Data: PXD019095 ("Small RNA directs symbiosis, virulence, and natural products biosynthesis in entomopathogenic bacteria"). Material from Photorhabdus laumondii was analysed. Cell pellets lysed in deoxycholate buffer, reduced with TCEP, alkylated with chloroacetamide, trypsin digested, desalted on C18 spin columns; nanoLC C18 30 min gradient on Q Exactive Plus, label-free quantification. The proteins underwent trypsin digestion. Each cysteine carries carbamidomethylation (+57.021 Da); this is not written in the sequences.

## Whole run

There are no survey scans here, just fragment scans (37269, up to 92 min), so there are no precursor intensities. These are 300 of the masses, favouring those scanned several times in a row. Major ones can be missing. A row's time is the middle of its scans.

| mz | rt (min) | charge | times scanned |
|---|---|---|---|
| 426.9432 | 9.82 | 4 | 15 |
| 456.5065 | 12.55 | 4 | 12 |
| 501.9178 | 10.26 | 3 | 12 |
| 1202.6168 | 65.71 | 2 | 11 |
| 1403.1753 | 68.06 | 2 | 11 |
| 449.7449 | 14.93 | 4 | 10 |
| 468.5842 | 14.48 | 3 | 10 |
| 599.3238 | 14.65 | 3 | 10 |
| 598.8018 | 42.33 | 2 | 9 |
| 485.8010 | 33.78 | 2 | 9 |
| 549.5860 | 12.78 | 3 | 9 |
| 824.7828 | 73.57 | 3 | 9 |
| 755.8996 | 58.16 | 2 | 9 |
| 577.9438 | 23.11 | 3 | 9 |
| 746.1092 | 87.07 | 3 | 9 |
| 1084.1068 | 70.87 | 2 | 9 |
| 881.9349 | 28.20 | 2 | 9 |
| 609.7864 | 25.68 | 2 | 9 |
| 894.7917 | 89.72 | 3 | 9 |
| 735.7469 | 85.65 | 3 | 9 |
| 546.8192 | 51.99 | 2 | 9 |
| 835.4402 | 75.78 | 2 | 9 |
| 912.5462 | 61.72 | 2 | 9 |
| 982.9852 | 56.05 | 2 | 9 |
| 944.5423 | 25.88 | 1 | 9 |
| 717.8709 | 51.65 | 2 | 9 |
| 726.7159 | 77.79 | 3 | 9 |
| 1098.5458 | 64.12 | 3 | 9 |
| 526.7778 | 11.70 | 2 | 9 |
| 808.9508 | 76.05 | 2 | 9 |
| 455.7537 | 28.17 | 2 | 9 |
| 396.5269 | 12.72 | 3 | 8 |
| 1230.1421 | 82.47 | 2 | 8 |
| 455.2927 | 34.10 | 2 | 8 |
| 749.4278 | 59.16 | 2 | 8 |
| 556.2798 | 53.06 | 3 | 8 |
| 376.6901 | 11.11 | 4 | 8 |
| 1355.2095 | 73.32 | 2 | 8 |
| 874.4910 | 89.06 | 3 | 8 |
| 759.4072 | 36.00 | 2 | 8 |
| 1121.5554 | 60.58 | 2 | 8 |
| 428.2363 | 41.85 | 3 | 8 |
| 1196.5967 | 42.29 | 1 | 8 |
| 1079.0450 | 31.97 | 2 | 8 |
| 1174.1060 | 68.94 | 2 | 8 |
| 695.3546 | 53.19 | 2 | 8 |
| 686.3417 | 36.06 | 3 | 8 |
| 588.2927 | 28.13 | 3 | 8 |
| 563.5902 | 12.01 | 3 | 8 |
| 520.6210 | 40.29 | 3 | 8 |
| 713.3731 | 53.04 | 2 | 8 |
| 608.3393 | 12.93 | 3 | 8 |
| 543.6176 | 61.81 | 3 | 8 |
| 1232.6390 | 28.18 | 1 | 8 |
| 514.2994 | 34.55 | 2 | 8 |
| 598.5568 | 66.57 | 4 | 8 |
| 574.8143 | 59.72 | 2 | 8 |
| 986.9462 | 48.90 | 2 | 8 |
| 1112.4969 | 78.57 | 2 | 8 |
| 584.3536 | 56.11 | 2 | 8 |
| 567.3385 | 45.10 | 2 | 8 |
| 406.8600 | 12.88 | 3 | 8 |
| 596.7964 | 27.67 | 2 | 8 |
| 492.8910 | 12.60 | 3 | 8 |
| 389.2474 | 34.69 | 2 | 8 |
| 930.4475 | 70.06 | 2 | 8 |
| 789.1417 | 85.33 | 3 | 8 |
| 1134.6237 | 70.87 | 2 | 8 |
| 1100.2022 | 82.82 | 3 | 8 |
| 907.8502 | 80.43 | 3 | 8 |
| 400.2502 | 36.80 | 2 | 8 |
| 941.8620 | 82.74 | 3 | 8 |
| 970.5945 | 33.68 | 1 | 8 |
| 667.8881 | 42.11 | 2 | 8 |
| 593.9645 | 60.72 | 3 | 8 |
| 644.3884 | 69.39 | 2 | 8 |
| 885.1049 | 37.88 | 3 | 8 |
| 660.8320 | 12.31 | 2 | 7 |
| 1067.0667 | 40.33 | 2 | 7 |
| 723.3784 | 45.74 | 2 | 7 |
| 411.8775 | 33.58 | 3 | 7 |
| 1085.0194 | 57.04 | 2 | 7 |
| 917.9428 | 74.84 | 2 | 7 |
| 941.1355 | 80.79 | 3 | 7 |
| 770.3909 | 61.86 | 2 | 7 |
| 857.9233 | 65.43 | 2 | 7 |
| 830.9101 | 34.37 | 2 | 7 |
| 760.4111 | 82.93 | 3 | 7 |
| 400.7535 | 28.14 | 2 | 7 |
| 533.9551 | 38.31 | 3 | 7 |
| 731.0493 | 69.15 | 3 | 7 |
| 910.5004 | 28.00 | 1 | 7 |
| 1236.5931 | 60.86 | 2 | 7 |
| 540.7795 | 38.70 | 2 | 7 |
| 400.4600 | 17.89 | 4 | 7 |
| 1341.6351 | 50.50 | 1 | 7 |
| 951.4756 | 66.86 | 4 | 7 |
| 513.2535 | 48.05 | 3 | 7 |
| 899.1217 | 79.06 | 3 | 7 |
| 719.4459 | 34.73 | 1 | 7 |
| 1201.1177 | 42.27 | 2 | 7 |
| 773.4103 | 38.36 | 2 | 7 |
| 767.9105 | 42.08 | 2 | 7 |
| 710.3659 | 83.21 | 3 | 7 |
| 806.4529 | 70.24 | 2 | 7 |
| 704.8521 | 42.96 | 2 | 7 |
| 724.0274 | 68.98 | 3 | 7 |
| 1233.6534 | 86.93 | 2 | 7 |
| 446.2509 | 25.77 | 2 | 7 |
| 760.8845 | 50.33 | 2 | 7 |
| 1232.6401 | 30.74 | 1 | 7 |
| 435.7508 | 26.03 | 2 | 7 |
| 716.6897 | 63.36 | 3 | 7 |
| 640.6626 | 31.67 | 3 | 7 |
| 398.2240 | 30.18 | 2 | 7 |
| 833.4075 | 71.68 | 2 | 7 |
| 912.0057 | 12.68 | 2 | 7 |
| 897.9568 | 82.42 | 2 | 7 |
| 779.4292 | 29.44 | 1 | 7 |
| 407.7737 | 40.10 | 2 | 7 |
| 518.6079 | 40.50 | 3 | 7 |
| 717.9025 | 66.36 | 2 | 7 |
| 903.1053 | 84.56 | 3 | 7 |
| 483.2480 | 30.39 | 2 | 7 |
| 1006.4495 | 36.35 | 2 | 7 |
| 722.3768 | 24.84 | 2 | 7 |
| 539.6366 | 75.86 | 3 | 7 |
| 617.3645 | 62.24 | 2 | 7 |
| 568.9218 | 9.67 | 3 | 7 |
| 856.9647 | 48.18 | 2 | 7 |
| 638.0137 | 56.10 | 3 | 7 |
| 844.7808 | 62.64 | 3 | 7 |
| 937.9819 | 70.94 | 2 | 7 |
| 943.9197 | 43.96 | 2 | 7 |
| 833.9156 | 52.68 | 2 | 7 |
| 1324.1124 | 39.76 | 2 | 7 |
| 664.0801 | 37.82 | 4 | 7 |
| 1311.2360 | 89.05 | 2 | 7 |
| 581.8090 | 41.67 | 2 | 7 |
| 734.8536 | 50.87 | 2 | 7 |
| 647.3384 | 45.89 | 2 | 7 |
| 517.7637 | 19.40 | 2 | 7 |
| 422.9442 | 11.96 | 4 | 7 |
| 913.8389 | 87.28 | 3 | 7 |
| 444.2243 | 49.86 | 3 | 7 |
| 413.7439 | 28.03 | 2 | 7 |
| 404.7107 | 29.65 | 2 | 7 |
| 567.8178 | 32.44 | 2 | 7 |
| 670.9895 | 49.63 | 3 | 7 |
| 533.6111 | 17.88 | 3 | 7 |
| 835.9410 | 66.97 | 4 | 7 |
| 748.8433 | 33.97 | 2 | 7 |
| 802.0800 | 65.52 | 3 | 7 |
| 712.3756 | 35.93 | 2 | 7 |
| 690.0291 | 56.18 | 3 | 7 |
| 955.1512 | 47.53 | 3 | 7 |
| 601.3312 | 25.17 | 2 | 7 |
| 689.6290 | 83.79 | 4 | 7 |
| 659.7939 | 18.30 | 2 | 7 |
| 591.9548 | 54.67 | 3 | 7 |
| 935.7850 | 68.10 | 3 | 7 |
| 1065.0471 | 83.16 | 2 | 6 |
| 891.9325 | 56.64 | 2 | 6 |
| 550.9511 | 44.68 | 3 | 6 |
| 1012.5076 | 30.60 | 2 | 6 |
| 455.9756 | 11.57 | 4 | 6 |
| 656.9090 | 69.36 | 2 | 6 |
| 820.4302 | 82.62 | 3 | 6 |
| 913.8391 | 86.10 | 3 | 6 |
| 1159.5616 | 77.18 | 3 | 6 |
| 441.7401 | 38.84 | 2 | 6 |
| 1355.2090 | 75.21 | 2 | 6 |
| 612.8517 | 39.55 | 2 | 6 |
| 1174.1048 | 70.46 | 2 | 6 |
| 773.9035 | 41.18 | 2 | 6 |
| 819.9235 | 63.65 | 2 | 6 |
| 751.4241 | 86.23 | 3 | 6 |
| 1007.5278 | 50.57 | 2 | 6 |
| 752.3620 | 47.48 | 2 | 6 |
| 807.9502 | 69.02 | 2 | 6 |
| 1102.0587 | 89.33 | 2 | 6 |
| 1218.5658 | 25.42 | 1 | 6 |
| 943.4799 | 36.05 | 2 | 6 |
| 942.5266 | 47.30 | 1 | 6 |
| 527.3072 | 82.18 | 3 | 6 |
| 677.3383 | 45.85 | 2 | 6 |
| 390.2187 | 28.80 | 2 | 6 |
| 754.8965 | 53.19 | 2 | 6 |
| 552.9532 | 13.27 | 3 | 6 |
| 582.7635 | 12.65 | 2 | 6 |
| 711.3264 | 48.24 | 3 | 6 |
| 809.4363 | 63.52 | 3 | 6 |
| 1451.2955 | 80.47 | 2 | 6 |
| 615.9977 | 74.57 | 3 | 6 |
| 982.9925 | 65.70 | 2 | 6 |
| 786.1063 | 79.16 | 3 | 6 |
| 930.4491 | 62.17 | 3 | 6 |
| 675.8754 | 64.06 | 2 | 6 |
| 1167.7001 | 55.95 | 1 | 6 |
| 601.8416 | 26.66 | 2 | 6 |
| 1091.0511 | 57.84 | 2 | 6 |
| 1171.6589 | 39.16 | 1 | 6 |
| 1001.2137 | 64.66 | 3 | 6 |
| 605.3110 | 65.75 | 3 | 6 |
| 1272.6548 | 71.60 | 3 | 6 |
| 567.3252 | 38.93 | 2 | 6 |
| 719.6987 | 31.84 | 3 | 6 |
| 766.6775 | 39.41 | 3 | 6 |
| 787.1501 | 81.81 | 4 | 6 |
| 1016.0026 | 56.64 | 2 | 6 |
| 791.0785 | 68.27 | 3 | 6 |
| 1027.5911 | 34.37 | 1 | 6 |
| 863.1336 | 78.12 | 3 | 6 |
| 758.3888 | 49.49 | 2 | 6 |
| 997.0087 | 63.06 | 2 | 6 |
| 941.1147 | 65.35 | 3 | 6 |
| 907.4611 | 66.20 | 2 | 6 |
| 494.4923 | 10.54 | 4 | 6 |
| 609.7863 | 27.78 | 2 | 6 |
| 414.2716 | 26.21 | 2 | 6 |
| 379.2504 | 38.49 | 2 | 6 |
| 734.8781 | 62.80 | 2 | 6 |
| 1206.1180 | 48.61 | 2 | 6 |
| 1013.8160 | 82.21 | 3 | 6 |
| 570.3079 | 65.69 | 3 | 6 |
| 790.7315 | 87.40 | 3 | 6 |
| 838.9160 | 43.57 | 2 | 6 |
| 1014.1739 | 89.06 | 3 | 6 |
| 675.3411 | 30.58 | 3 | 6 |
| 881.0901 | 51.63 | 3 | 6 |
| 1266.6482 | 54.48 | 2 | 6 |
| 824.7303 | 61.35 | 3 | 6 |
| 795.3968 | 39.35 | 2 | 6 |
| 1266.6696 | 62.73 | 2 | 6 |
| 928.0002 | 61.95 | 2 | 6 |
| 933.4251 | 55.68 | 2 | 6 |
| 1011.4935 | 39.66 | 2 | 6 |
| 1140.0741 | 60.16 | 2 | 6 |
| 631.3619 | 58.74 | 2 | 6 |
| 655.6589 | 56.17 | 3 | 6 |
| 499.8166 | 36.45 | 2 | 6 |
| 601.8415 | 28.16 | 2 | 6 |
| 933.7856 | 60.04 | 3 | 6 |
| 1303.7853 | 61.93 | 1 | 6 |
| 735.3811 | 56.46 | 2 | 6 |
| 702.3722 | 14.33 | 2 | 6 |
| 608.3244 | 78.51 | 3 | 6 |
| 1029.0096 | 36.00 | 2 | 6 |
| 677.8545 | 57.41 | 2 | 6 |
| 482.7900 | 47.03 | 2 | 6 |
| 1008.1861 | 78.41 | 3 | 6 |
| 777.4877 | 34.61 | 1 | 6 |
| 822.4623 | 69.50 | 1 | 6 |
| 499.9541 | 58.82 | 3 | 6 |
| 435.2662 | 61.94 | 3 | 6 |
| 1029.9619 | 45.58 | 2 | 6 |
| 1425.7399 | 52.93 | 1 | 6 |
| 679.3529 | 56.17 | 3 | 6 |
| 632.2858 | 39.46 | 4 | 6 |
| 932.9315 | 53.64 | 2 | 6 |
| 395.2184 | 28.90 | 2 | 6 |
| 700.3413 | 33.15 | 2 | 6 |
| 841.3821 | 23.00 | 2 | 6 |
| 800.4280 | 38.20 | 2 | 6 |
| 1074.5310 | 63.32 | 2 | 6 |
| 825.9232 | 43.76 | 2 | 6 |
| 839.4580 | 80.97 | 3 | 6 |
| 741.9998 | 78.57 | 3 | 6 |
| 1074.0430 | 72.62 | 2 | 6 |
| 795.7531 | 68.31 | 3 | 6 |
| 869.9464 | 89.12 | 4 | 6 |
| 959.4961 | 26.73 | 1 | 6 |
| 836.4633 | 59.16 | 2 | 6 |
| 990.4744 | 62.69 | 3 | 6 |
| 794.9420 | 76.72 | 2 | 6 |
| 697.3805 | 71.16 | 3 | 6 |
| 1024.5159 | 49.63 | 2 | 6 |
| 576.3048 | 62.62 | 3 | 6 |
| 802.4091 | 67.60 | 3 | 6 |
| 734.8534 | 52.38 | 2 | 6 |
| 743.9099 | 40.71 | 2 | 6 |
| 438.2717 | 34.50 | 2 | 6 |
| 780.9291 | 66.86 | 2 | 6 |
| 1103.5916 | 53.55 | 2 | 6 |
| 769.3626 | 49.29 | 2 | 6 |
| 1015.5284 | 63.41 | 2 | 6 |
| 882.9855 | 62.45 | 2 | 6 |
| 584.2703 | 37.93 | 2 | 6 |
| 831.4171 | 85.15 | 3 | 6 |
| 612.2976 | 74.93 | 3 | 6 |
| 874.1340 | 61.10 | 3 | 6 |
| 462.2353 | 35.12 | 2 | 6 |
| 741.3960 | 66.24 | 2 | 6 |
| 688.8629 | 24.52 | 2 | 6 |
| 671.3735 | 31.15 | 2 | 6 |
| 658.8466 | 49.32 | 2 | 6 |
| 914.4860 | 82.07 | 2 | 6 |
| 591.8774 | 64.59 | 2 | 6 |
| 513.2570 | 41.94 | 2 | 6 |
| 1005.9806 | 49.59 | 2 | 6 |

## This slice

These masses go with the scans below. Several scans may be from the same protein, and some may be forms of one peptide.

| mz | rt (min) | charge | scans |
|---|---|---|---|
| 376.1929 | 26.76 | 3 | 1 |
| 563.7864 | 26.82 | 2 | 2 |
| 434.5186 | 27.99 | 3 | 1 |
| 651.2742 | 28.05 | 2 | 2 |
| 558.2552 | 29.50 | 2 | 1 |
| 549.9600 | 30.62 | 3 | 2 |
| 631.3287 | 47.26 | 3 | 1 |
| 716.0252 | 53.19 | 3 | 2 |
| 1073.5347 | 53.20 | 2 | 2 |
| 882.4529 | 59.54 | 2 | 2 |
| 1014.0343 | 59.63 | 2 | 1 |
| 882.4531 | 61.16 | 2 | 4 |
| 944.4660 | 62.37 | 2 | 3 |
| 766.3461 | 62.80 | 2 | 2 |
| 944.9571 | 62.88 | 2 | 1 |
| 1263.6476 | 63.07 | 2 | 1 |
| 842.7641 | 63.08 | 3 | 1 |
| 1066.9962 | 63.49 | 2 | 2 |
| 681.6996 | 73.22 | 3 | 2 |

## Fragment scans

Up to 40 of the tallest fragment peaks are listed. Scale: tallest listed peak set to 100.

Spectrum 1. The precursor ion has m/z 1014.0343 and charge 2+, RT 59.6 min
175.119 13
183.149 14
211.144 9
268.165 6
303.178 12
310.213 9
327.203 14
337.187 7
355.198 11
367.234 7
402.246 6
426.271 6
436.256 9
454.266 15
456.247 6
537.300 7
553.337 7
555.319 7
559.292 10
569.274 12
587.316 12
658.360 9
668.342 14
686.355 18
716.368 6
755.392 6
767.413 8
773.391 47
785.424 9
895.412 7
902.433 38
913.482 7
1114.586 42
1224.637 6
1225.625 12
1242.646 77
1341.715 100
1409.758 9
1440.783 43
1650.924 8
Best candidate: none found

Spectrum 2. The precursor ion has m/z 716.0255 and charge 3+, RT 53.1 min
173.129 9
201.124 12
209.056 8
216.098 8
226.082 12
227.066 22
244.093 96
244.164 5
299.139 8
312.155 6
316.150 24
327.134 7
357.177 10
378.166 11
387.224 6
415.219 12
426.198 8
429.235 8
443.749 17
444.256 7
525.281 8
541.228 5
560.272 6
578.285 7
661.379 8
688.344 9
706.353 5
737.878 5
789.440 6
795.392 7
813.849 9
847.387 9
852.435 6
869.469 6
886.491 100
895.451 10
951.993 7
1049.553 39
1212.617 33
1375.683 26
Best candidate: DQLSLDVYYYPQNFRPK 0.99
Protein: MipA/OmpV family protein (GPY51_02305, A0A6L9JMX4)
Ion assignments: 244.164: y2, 661.379: y5, 789.440: y6, 886.491: y7, 443.749: y7++, 1049.553: y8, 525.281: y8++, 1212.617: y9, 1375.683: y10, 688.344: y10++, 737.878: y11++, 795.392: y12++, 895.451: y14++, 951.993: y15++, 244.093: b2, 357.177: b3, 869.469: y7-NH3, 226.082: b2-H2O, 227.066: b2-NH3, 426.198: b4-H2O, 216.098: a2, 173.129: internal LS-CO, 201.124: internal LS, 299.139: internal YY-CO, 316.150: internal SLD, 327.134: internal YY, 378.166: internal DVY, 415.219: internal SLDV, 429.235: internal LSLD, 541.228: internal DVYY, 444.256: y7++ isotope

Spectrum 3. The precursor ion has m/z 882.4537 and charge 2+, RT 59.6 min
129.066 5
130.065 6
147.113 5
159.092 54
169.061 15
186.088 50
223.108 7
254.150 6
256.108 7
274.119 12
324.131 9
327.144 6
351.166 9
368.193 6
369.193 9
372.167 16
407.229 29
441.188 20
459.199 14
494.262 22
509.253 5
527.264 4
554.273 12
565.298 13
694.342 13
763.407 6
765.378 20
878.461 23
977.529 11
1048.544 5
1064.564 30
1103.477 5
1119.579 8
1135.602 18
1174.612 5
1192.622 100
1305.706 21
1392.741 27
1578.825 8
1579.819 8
Best candidate: GQWSIGASVLAEASPYK 0.99
Protein: MipA/OmpV family protein (GPY51_02305, A0A6L9JMX4)
Ion assignments: 147.113: y1, 407.229: y3, 494.262: y4, 565.298: y5, 694.342: y6, 765.378: y7, 878.461: y8, 977.529: y9, 1064.564: y10, 1135.602: y11, 1192.622: y12, 1305.706: y13, 1392.741: y14, 1578.825: y15, 186.088: b2, 372.167: b3, 459.199: b4, 1174.612: y12-H2O, 169.061: b2-NH3, 441.188: b4-H2O, 554.273: b5-H2O, 129.066: internal GA, 256.108: internal WS-H2O, 274.119: internal WS, 159.092: Imm-W, 1579.819: y15 isotope

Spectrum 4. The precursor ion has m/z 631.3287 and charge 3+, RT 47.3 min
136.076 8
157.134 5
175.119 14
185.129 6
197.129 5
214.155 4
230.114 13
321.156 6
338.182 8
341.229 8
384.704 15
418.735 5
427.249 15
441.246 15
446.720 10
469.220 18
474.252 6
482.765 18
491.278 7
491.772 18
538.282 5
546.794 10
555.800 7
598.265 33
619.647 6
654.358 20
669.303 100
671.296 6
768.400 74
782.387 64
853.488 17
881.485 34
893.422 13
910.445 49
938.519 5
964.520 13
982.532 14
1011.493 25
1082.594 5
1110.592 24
Best candidate: IARPTDNLTQIAEMYR 0.99
Protein: VOC family protein (GPY51_05710, A0A6L9JGV6)
Ion assignments: 175.119: y1, 338.182: y2, 469.220: y3, 598.265: y4, 669.303: y5, 782.387: y6, 910.445: y7, 1011.493: y8, 185.129: b2, 341.229: b3, 654.358: b6, 768.400: b7, 384.704: b7++, 881.485: b8, 441.246: b8++, 982.532: b9, 491.772: b9++, 1110.592: b10, 555.800: b10++, 321.156: y2-NH3, 893.422: y7-NH3, 446.720: y7-H2O++, 964.520: b9-H2O, 482.765: b9-H2O++, 546.794: b10-H2O++, 157.134: a2, 853.488: a8, 1082.594: a10, 230.114: internal TQ, 136.076: Imm-Y

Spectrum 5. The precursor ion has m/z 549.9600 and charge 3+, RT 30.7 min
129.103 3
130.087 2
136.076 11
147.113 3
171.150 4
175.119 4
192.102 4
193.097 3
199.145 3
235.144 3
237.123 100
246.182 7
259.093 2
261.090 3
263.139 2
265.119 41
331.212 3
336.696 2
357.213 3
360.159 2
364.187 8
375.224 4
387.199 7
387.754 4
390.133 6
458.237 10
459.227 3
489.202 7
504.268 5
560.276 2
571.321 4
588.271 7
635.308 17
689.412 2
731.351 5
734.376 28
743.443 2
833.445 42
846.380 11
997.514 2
Best candidate: unknown
Part of the spectrum fits: TYVVMEEVK (2+), giving 147.113: y1, 246.182: y2, 265.119: b2, 364.187: b3, 375.224: y3, 504.268: y4, 635.308: y5, 734.376: y6, 833.445: y7

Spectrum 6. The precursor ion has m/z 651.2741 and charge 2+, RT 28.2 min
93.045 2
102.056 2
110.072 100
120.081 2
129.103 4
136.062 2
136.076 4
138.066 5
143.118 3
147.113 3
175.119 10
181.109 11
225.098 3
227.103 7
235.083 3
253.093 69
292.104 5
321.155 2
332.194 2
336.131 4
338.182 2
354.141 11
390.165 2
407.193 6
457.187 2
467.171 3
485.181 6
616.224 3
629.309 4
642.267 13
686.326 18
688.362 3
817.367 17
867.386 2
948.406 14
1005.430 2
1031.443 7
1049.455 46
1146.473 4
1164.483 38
Best candidate: HDTMMGGFSYR 0.99
Protein: MipA/OmpV family protein (GPY51_02305, A0A6L9JMX4)
Ion assignments: 175.119: y1, 338.182: y2, 629.309: y5, 686.326: y6, 817.367: y7, 948.406: y8, 1049.455: y9, 1164.483: y10, 253.093: b2, 354.141: b3, 485.181: b4, 616.224: b5, 321.155: y2-NH3, 1031.443: y9-H2O, 1146.473: y10-H2O, 235.083: b2-H2O, 336.131: b3-H2O, 467.171: b4-H2O, 225.098: a2, 457.187: a4, 642.267: precursor-H2O++, 110.072: Imm-H, 120.081: Imm-F, 136.076: Imm-Y

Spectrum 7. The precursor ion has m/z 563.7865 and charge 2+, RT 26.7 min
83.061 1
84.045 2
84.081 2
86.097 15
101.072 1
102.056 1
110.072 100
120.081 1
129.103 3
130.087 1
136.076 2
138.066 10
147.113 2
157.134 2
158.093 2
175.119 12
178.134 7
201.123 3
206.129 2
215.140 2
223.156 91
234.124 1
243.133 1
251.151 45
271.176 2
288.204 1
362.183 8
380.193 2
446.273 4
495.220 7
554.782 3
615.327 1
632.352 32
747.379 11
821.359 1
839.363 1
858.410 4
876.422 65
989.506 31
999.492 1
Best candidate: HIEDWGTLR 0.99
Protein: MipA/OmpV family protein (GPY51_02305, A0A6L9JMX4)
Ion assignments: 175.119: y1, 288.204: y2, 446.273: y4, 632.352: y5, 747.379: y6, 876.422: y7, 989.506: y8, 251.151: b2, 380.193: b3, 495.220: b4, 839.363: b7, 158.093: y1-NH3, 271.176: y2-NH3, 615.327: y5-NH3, 858.410: y7-H2O, 362.183: b3-H2O, 821.359: b7-H2O, 223.156: a2, 554.782: precursor-H2O++, 215.140: internal TL, 243.133: internal IE, 84.045: Imm-E-H2O, 86.097: Imm-L/I, 102.056: Imm-E, 110.072: Imm-H

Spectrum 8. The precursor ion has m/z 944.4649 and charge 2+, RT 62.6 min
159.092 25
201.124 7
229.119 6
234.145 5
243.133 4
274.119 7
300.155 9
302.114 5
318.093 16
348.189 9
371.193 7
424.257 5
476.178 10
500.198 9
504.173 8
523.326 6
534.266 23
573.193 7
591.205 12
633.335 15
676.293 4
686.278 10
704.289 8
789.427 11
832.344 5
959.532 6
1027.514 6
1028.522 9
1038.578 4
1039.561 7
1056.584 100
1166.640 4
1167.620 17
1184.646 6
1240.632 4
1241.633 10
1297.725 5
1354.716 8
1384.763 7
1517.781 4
Best candidate: SDDWSLQPGLGVVWNSK 0.99
Protein: MipA/OmpV family protein (GPY51_02305, A0A6L9JMX4)
Ion assignments: 234.145: y2, 348.189: y3, 534.266: y4, 633.335: y5, 789.427: y7, 959.532: y9, 1056.584: y10, 1184.646: y11, 1297.725: y12, 1384.763: y13, 318.093: b3, 504.173: b4, 591.205: b5, 704.289: b6, 832.344: b7, 1038.578: y10-H2O, 1039.561: y10-NH3, 1166.640: y11-H2O, 1167.620: y11-NH3, 573.193: b5-H2O, 686.278: b6-H2O, 476.178: a4, 676.293: a6, 201.124: internal SL, 274.119: internal WS, 302.114: internal DW, 424.257: internal PGLGV, 523.326: internal PGLGVV, 159.092: Imm-W

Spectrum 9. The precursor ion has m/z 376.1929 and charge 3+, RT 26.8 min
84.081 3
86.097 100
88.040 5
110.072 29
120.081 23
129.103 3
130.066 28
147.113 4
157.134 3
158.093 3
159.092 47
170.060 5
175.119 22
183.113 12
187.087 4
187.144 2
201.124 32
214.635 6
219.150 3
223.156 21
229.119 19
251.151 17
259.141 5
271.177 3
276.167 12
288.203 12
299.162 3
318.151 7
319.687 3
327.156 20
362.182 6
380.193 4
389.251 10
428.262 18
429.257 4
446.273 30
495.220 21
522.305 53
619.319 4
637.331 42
The same neutral mass as scan 7, at another charge and at about the same time. Shared peaks include scan 7's b2, b3, b4, y1, y2 and y4.
Best candidate: HIEDWGTLR 0.99
Protein: MipA/OmpV family protein (GPY51_02305, A0A6L9JMX4)
Ion assignments: 175.119: y1, 288.203: y2, 389.251: y3, 446.273: y4, 251.151: b2, 380.193: b3, 495.220: b4, 158.093: y1-NH3, 271.177: y2-NH3, 428.262: y4-H2O, 214.635: y4-H2O++, 362.182: b3-H2O, 223.156: a2, 86.097: Imm-L/I, 88.040: Imm-D, 110.072: Imm-H, 159.092: Imm-W

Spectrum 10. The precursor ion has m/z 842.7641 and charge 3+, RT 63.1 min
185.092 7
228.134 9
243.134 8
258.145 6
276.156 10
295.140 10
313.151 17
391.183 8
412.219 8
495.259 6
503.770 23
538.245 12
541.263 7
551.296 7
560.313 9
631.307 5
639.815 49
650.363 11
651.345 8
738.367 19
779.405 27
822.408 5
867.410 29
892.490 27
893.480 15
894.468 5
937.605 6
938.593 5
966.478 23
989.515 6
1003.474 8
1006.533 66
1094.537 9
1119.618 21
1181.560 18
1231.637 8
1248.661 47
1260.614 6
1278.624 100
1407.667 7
Best candidate: LAGAHTVELNLEPSQVESLFDEK 0.99
Protein: NAD-dependent protein deacylase (cobB, A0A6L9JME7)
Ion assignments: 276.156: y2, 391.183: y3, 738.367: y6, 867.410: y7, 966.478: y8, 1094.537: y9, 1181.560: y10, 1278.624: y11, 639.815: y11++, 1407.667: y12, 551.296: b6, 650.363: b7, 779.405: b8, 892.490: b9, 1006.533: b10, 503.770: b10++, 1119.618: b11, 560.313: b11++, 1248.661: b12, 258.145: y2-H2O, 1260.614: y11-H2O, 631.307: y11-NH3++, 989.515: b10-NH3, 495.259: b10-NH3++, 1231.637: b12-NH3, 185.092: internal PS, 228.134: internal LN, 243.134: internal EL, 295.140: internal PSQ-H2O, 313.151: internal PSQ, 412.219: internal PSQV, 541.263: internal PSQVE, 893.480: b9 isotope

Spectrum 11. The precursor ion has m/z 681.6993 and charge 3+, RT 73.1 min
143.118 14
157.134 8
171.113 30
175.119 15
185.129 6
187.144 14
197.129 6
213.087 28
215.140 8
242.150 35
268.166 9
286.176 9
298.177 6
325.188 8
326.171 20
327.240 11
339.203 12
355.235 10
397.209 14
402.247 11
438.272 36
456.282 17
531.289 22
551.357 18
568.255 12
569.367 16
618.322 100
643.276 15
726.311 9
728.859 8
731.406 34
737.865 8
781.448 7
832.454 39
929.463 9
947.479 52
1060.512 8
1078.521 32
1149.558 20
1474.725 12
Best candidate: no peptide assigned

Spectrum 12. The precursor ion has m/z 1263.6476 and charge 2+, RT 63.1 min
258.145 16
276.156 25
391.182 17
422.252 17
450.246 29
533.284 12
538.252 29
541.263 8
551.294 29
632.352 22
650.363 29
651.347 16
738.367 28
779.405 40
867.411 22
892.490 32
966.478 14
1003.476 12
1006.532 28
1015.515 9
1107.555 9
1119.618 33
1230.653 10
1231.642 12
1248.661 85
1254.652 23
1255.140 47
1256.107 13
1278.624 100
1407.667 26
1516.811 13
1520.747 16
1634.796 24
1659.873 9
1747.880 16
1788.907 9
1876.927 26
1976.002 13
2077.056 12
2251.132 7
The same neutral mass as scan 10, at another charge and at about the same time. The peaks in common include that scan's b12, y2, y3, y6, y7, y8, y11 and y12.
Best candidate: LAGAHTVELNLEPSQVESLFDEK 0.99
Protein: NAD-dependent protein deacylase (cobB, A0A6L9JME7)
Ion assignments: 276.156: y2, 391.182: y3, 538.252: y4, 738.367: y6, 867.411: y7, 966.478: y8, 1278.624: y11, 1407.667: y12, 1520.747: y13, 1634.796: y14, 1747.880: y15, 1876.927: y16, 1976.002: y17, 1107.555: y19++, 450.246: b5, 551.294: b6, 650.363: b7, 779.405: b8, 892.490: b9, 1006.532: b10, 1119.618: b11, 1248.661: b12, 1659.873: b16, 1788.907: b17, 2251.132: b21, 258.145: y2-H2O, 533.284: b6-H2O, 632.352: b7-H2O, 1230.653: b12-H2O, 1231.642: b12-NH3, 422.252: a5, 1255.140: precursor-NH3++, 541.263: internal PSQVE

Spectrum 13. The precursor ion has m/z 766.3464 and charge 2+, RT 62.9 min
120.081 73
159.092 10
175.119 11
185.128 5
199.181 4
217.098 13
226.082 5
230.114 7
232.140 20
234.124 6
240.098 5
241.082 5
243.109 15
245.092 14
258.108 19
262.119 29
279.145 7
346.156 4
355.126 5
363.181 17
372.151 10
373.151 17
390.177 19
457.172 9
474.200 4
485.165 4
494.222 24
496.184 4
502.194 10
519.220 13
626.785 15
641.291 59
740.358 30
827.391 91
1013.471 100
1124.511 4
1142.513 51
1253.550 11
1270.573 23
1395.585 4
Best candidate: FNQEWSVFMMGR 0.99
Protein: MipA/OmpV family protein (GPY51_02305, A0A6L9JMX4)
Ion assignments: 175.119: y1, 232.140: y2, 363.181: y3, 494.222: y4, 641.291: y5, 740.358: y6, 827.391: y7, 1013.471: y8, 1142.513: y9, 1270.573: y10, 262.119: b2, 390.177: b3, 519.220: b4, 346.156: y3-NH3, 1124.511: y9-H2O, 1253.550: y10-NH3, 626.785: y10-H2O++, 245.092: b2-NH3, 373.151: b3-NH3, 502.194: b4-NH3, 234.124: a2, 230.114: internal QE-CO, 240.098: internal QE-H2O, 243.109: internal NQ, 258.108: internal QE, 372.151: internal NQE, 120.081: Imm-F, 159.092: Imm-W

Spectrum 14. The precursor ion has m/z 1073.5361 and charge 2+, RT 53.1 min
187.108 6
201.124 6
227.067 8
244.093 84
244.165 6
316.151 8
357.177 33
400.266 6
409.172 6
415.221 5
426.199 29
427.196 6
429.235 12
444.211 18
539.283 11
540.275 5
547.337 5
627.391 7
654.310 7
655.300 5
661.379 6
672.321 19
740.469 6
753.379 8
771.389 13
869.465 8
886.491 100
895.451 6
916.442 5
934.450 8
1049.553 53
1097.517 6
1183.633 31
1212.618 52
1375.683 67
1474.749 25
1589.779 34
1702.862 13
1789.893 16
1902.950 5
The same neutral mass as scan 2, in a different charge state and at about the same time. The peaks in common include scan 2's b3, y2, y5, y7, y8, y9, y10 and y14++.
Best candidate: DQLSLDVYYYPQNFRPK 0.99
Protein: MipA/OmpV family protein (GPY51_02305, A0A6L9JMX4)
Ion assignments: 244.165: y2, 400.266: y3, 547.337: y4, 661.379: y5, 886.491: y7, 1049.553: y8, 1212.618: y9, 1375.683: y10, 1474.749: y11, 1589.779: y12, 1702.862: y13, 1789.893: y14, 895.451: y14++, 244.093: b2, 357.177: b3, 444.211: b4, 672.321: b6, 771.389: b7, 934.450: b8, 1097.517: b9, 869.465: y7-NH3, 227.067: b2-NH3, 426.199: b4-H2O, 539.283: b5-H2O, 654.310: b6-H2O, 655.300: b6-NH3, 753.379: b7-H2O, 916.442: b8-H2O, 201.124: internal LS, 316.151: internal SLD, 415.221: internal SLDV, 429.235: internal LSLD, 427.196: b4-H2O isotope

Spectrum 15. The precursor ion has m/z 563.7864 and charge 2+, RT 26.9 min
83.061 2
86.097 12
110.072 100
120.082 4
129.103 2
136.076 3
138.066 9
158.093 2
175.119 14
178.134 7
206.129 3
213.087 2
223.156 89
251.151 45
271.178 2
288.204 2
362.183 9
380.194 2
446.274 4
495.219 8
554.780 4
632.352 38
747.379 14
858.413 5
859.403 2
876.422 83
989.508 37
The same precursor as scan 7 and at about the same time. The peaks in common include scan 7's b4, y1, y2, y4, y5, y6, y7 and y8.
Best candidate: HIEDWGTLR 0.99
Protein: MipA/OmpV family protein (GPY51_02305, A0A6L9JMX4)
Ion assignments: 175.119: y1, 288.204: y2, 446.274: y4, 632.352: y5, 747.379: y6, 876.422: y7, 989.508: y8, 251.151: b2, 380.194: b3, 495.219: b4, 158.093: y1-NH3, 271.178: y2-NH3, 858.413: y7-H2O, 859.403: y7-NH3, 362.183: b3-H2O, 223.156: a2, 554.780: precursor-H2O++, 86.097: Imm-L/I, 110.072: Imm-H

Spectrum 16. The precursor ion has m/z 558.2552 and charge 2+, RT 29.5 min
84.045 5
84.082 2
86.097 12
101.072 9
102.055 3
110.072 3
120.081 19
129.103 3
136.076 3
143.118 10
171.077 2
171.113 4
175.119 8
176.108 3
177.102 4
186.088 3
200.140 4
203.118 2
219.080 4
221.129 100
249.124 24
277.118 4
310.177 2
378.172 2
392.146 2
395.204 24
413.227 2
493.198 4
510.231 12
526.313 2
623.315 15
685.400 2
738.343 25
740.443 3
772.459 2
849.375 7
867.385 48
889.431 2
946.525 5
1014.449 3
Best candidate: TFEDIDGYR 0.99
Protein: VOC family protein (GPY51_05710, A0A6L9JGV6)
Ion assignments: 175.119: y1, 395.204: y3, 510.231: y4, 623.315: y5, 738.343: y6, 867.385: y7, 1014.449: y8, 249.124: b2, 493.198: b4, 849.375: y7-H2O, 221.129: a2, 277.118: internal FE, 392.146: internal FED, 84.045: Imm-E-H2O, 86.097: Imm-L/I, 102.055: Imm-E, 120.081: Imm-F, 136.076: Imm-Y

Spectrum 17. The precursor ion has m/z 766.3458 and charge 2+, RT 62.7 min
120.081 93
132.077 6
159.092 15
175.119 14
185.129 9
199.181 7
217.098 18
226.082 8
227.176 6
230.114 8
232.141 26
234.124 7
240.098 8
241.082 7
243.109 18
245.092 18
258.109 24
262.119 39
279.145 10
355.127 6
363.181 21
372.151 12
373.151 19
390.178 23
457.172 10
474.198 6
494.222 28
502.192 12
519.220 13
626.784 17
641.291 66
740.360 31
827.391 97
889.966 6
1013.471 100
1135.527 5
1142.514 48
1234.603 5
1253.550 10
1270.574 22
The same precursor as scan 13 and at about the same time. Recurring here: that scan's y3, y4, y5, y6, y7, y8, y9 and y10.
Best candidate: FNQEWSVFMMGR 0.99
Protein: MipA/OmpV family protein (GPY51_02305, A0A6L9JMX4)
Ion assignments: 175.119: y1, 232.141: y2, 363.181: y3, 494.222: y4, 641.291: y5, 740.360: y6, 827.391: y7, 1013.471: y8, 1142.514: y9, 1270.574: y10, 262.119: b2, 390.178: b3, 519.220: b4, 1253.550: y10-NH3, 626.784: y10-H2O++, 245.092: b2-NH3, 373.151: b3-NH3, 502.192: b4-NH3, 234.124: a2, 230.114: internal QE-CO, 240.098: internal QE-H2O, 243.109: internal NQ, 258.109: internal QE, 372.151: internal NQE, 120.081: Imm-F, 159.092: Imm-W

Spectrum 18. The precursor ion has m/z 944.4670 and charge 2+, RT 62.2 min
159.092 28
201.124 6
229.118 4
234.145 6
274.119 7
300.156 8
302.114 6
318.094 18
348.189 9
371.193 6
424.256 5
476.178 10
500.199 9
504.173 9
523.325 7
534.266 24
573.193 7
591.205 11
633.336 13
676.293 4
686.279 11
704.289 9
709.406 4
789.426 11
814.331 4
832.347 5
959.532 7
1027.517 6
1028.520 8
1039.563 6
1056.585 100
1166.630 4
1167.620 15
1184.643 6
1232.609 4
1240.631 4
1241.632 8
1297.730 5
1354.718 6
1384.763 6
Same precursor as scan 8 and at about the same time. Recurring here: scan 8's y4, y5, y7, y9, y10, y11, y12 and y13.
Best candidate: SDDWSLQPGLGVVWNSK 0.99
Protein: MipA/OmpV family protein (GPY51_02305, A0A6L9JMX4)
Ion assignments: 234.145: y2, 348.189: y3, 534.266: y4, 633.336: y5, 789.426: y7, 959.532: y9, 1056.585: y10, 1184.643: y11, 1297.730: y12, 1384.763: y13, 318.094: b3, 504.173: b4, 591.205: b5, 704.289: b6, 832.347: b7, 1039.563: y10-NH3, 1166.630: y11-H2O, 1167.620: y11-NH3, 573.193: b5-H2O, 686.279: b6-H2O, 814.331: b7-H2O, 476.178: a4, 676.293: a6, 201.124: internal SL, 274.119: internal WS, 302.114: internal DW, 424.256: internal PGLGV, 523.325: internal PGLGVV, 159.092: Imm-W
Probable co-eluting peptide: DLAAYLNVSEGELLHSR (2+), giving 229.118: b2, 300.156: b3, 371.193: b4, 1027.517: y9, 1240.631: y11

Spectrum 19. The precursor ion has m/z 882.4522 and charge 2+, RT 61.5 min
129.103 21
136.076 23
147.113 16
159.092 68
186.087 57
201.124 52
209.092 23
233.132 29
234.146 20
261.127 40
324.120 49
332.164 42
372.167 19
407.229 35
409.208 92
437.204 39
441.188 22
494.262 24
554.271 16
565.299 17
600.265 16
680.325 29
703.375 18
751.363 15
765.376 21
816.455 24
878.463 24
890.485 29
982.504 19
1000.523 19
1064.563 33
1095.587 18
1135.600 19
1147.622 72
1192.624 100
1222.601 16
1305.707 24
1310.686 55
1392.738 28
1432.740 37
Same precursor as scan 3, but 2 min later. The peaks in common include that scan's y5, y7, y8, y10, y11, y12, y13 and y14.
Best candidate: GQWSIGASVLAEASPYK 0.99
Protein: MipA/OmpV family protein (GPY51_02305, A0A6L9JMX4)
Ion assignments: 147.113: y1, 407.229: y3, 494.262: y4, 565.299: y5, 765.376: y7, 878.463: y8, 1064.563: y10, 1135.600: y11, 1192.624: y12, 1305.707: y13, 1392.738: y14, 186.087: b2, 372.167: b3, 129.103: y1-H2O, 441.188: b4-H2O, 554.271: b5-H2O, 982.504: b10-NH3, 201.124: internal SI, 233.132: internal PY-CO, 261.127: internal PY, 136.076: Imm-Y, 159.092: Imm-W

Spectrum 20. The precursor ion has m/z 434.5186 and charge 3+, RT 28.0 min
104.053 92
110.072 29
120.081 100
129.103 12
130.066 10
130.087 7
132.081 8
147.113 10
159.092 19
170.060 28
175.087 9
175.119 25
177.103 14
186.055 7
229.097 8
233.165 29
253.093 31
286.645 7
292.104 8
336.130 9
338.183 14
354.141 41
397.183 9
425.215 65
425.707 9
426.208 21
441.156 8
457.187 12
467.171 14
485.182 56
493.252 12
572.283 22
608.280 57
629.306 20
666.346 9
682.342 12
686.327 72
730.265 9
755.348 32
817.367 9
Same neutral mass as scan 6, at another charge and at about the same time. The peaks in common include scan 6's b2, b3, b4, y1, y2, y5, y6 and y7.
Best candidate: HDTMMGGFSYR 0.99
Protein: MipA/OmpV family protein (GPY51_02305, A0A6L9JMX4)
Ion assignments: 175.119: y1, 338.183: y2, 425.215: y3, 572.283: y4, 286.645: y4++, 629.306: y5, 686.327: y6, 817.367: y7, 253.093: b2, 354.141: b3, 485.182: b4, 730.265: b7, 336.130: b3-H2O, 467.171: b4-H2O, 457.187: a4, 104.053: Imm-M, 110.072: Imm-H, 120.081: Imm-F

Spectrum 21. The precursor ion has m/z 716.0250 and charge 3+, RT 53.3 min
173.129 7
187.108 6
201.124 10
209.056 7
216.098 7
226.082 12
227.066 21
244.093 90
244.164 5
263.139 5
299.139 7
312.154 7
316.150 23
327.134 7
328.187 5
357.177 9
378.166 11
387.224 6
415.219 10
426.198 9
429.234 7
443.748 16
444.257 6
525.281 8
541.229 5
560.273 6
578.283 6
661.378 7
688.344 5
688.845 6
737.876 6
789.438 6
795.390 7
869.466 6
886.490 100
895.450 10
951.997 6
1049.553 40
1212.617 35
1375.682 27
Same precursor as scan 2 and at about the same time. Recurring here: that scan's y8++, y9, y10, y10++, y11++, y12++, y14++ and y15++.
Best candidate: DQLSLDVYYYPQNFRPK 0.99
Protein: MipA/OmpV family protein (GPY51_02305, A0A6L9JMX4)
Ion assignments: 244.164: y2, 661.378: y5, 789.438: y6, 886.490: y7, 443.748: y7++, 1049.553: y8, 525.281: y8++, 1212.617: y9, 1375.682: y10, 688.344: y10++, 737.876: y11++, 795.390: y12++, 895.450: y14++, 951.997: y15++, 244.093: b2, 357.177: b3, 869.466: y7-NH3, 226.082: b2-H2O, 227.066: b2-NH3, 426.198: b4-H2O, 216.098: a2, 173.129: internal LS-CO, 201.124: internal LS, 263.139: internal VY, 299.139: internal YY-CO, 316.150: internal SLD, 327.134: internal YY, 328.187: internal LDV, 378.166: internal DVY, 415.219: internal SLDV, 429.234: internal LSLD, 541.229: internal DVYY, 444.257: y7++ isotope, 688.845: y10++ isotope

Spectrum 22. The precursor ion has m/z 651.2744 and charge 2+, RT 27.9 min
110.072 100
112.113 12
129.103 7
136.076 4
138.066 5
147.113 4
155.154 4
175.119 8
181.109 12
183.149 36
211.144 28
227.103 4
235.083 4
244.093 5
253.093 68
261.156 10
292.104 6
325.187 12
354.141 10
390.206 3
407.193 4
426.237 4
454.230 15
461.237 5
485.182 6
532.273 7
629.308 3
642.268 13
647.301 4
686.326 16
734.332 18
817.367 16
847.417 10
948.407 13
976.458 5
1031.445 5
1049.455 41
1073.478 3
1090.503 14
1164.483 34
Same neutral mass as scan 20, at another charge and at about the same time. Shared peaks include that scan's b2, b3, b4, y1, y5, y6 and y7.
Best candidate: HDTMMGGFSYR 0.99
Protein: MipA/OmpV family protein (GPY51_02305, A0A6L9JMX4)
Ion assignments: 175.119: y1, 629.308: y5, 686.326: y6, 817.367: y7, 948.407: y8, 1049.455: y9, 1164.483: y10, 253.093: b2, 354.141: b3, 485.182: b4, 1031.445: y9-H2O, 235.083: b2-H2O, 642.268: precursor-H2O++, 110.072: Imm-H, 136.076: Imm-Y

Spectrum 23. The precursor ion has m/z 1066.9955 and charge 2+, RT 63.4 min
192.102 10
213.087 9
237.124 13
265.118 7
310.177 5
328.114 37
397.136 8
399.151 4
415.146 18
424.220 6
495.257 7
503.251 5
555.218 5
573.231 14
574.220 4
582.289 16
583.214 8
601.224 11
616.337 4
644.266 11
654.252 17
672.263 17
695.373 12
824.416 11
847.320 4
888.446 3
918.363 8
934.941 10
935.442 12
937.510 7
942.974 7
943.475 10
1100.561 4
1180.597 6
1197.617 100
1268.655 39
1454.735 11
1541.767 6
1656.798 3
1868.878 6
Best candidate: YTPDDSWAPYLELSANYK 0.99
Protein: MipA/OmpV family protein (GPY51_02305, A0A6L9JMX4)
Ion assignments: 310.177: y2, 424.220: y3, 495.257: y4, 582.289: y5, 695.373: y6, 824.416: y7, 1100.561: y9, 1197.617: y10, 1268.655: y11, 1454.735: y12, 1541.767: y13, 1656.798: y14, 1868.878: y16, 934.941: y16++, 265.118: b2, 1180.597: y10-NH3, 574.220: b5-H2O, 847.320: b7-H2O, 918.363: b8-H2O, 237.124: a2, 213.087: internal PD, 328.114: internal PDD, 415.146: internal PDDS, 503.251: internal PYLE, 601.224: internal PDDSW, 616.337: internal PYLEL, 672.263: internal PDDSWA, 935.442: y16++ isotope

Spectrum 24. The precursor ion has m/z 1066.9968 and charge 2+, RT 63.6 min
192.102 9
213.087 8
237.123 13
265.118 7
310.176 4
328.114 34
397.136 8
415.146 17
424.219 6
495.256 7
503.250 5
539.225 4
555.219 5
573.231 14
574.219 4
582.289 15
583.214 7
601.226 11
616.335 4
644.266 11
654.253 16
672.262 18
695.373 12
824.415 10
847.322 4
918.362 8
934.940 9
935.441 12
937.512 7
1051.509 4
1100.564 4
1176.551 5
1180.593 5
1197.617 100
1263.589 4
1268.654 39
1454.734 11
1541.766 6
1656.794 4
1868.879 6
The same precursor as scan 23 and at about the same time. Shared peaks include that scan's y9, y10, y11, y12, y13, y14, y16 and y16++.
Best candidate: YTPDDSWAPYLELSANYK 0.99
Protein: MipA/OmpV family protein (GPY51_02305, A0A6L9JMX4)
Ion assignments: 310.176: y2, 424.219: y3, 495.256: y4, 582.289: y5, 695.373: y6, 824.415: y7, 1100.564: y9, 1197.617: y10, 1268.654: y11, 1454.734: y12, 1541.766: y13, 1656.794: y14, 1868.879: y16, 934.940: y16++, 265.118: b2, 1180.593: y10-NH3, 574.219: b5-H2O, 847.322: b7-H2O, 918.362: b8-H2O, 237.123: a2, 213.087: internal PD, 328.114: internal PDD, 415.146: internal PDDS, 503.250: internal PYLE, 601.226: internal PDDSW, 616.335: internal PYLEL, 672.262: internal PDDSWA, 935.441: y16++ isotope

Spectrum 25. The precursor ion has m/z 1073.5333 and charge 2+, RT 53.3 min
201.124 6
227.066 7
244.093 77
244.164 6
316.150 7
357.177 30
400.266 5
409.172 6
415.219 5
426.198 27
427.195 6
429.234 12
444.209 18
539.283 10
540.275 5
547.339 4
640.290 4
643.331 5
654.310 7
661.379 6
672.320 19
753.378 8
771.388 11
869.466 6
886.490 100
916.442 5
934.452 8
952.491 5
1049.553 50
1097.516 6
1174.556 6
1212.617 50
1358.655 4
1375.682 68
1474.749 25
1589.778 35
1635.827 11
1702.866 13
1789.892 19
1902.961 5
Same neutral mass as scan 21, in a different charge state and at about the same time. The peaks in common include that scan's b2, b3, y2, y5, y7, y8, y9 and y10.
Best candidate: DQLSLDVYYYPQNFRPK 0.99
Protein: MipA/OmpV family protein (GPY51_02305, A0A6L9JMX4)
Ion assignments: 244.164: y2, 400.266: y3, 547.339: y4, 661.379: y5, 886.490: y7, 1049.553: y8, 1212.617: y9, 1375.682: y10, 1474.749: y11, 1589.778: y12, 1702.866: y13, 1789.892: y14, 244.093: b2, 357.177: b3, 444.209: b4, 672.320: b6, 771.388: b7, 934.452: b8, 1097.516: b9, 869.466: y7-NH3, 1358.655: y10-NH3, 227.066: b2-NH3, 426.198: b4-H2O, 539.283: b5-H2O, 654.310: b6-H2O, 753.378: b7-H2O, 916.442: b8-H2O, 201.124: internal LS, 316.150: internal SLD, 415.219: internal SLDV, 429.234: internal LSLD, 643.331: internal PQNFR, 427.195: b4-H2O isotope

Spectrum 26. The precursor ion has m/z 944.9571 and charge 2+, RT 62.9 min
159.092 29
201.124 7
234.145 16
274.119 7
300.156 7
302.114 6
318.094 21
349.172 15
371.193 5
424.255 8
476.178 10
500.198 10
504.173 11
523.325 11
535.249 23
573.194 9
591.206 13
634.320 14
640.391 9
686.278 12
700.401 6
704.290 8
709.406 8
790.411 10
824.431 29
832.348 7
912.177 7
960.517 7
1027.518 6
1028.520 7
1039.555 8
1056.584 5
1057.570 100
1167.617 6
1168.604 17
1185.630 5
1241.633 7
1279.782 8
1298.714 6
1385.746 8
Relative to scan 18, the neutral mass is about 0.98 Da heavier. Shared peaks include that scan's b3, b4, b5, b6, b7 and y2. Moved by the same mass: that scan's y3 to 349.172, y4 to 535.249, y5 to 634.320, y7 to 790.411, y9 to 960.517.
Best candidate: SDDWSLQPGLGVVWN[Deamidated]SK 0.99
Protein: MipA/OmpV family protein (GPY51_02305, A0A6L9JMX4)
Ion assignments: 234.145: y2, 349.172: y3, 535.249: y4, 634.320: y5, 790.411: y7, 960.517: y9, 1057.570: y10, 1185.630: y11, 1298.714: y12, 1385.746: y13, 318.094: b3, 504.173: b4, 591.206: b5, 704.290: b6, 832.348: b7, 1039.555: y10-H2O, 1167.617: y11-H2O, 1168.604: y11-NH3, 573.194: b5-H2O, 686.278: b6-H2O, 476.178: a4, 201.124: internal SL, 274.119: internal WS, 302.114: internal DW, 424.255: internal PGLGV, 523.325: internal PGLGVV, 159.092: Imm-W

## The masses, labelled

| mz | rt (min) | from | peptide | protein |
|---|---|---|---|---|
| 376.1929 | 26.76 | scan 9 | HIEDWGTLR | MipA/OmpV family protein (A0A6L9JMX4) |
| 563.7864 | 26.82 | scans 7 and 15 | HIEDWGTLR | MipA/OmpV family protein (A0A6L9JMX4) |
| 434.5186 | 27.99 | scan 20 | HDTMMGGFSYR | MipA/OmpV family protein (A0A6L9JMX4) |
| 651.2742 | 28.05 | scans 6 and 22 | HDTMMGGFSYR | MipA/OmpV family protein (A0A6L9JMX4) |
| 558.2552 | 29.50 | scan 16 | TFEDIDGYR | VOC family protein (A0A6L9JGV6) |
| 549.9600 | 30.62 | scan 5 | no label | - |
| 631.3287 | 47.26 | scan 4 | IARPTDNLTQIAEMYR | VOC family protein (A0A6L9JGV6) |
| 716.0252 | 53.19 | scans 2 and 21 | DQLSLDVYYYPQNFRPK | MipA/OmpV family protein (A0A6L9JMX4) |
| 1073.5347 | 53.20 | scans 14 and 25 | DQLSLDVYYYPQNFRPK | MipA/OmpV family protein (A0A6L9JMX4) |
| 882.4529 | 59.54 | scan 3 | GQWSIGASVLAEASPYK | MipA/OmpV family protein (A0A6L9JMX4) |
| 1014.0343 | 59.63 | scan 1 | no label | - |
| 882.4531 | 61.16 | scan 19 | GQWSIGASVLAEASPYK | MipA/OmpV family protein (A0A6L9JMX4) |
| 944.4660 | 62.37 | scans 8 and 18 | SDDWSLQPGLGVVWNSK | MipA/OmpV family protein (A0A6L9JMX4) |
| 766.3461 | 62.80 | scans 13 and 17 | FNQEWSVFMMGR | MipA/OmpV family protein (A0A6L9JMX4) |
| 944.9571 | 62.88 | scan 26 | SDDWSLQPGLGVVWN[Deamidated]SK | MipA/OmpV family protein (A0A6L9JMX4) |
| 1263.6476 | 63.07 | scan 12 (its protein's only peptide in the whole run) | LAGAHTVELNLEPSQVESLFDEK | cobB (rests on one peptide) |
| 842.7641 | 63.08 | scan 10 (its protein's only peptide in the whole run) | LAGAHTVELNLEPSQVESLFDEK | cobB (rests on one peptide) |
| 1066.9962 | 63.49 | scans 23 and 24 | YTPDDSWAPYLELSANYK | MipA/OmpV family protein (A0A6L9JMX4) |
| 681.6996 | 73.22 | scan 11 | no label | - |

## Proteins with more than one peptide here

- Scans 2, 3, 6, 7, 8, 9, 13, 14, 15, 17, 18, 19, 20, 21, 22, 23, 24, 25 and 26: 7 peptides of MipA/OmpV family protein (GPY51_02305, A0A6L9JMX4). These scans cover residues 24-40, 78-94, 108-127, 153-169 and 191-220 of its 250 residues.
- Scans 4 and 16: 2 peptides of VOC family protein (GPY51_05710, A0A6L9JGV6). These scans cover residues 9-24 and 113-121 of its 131 residues.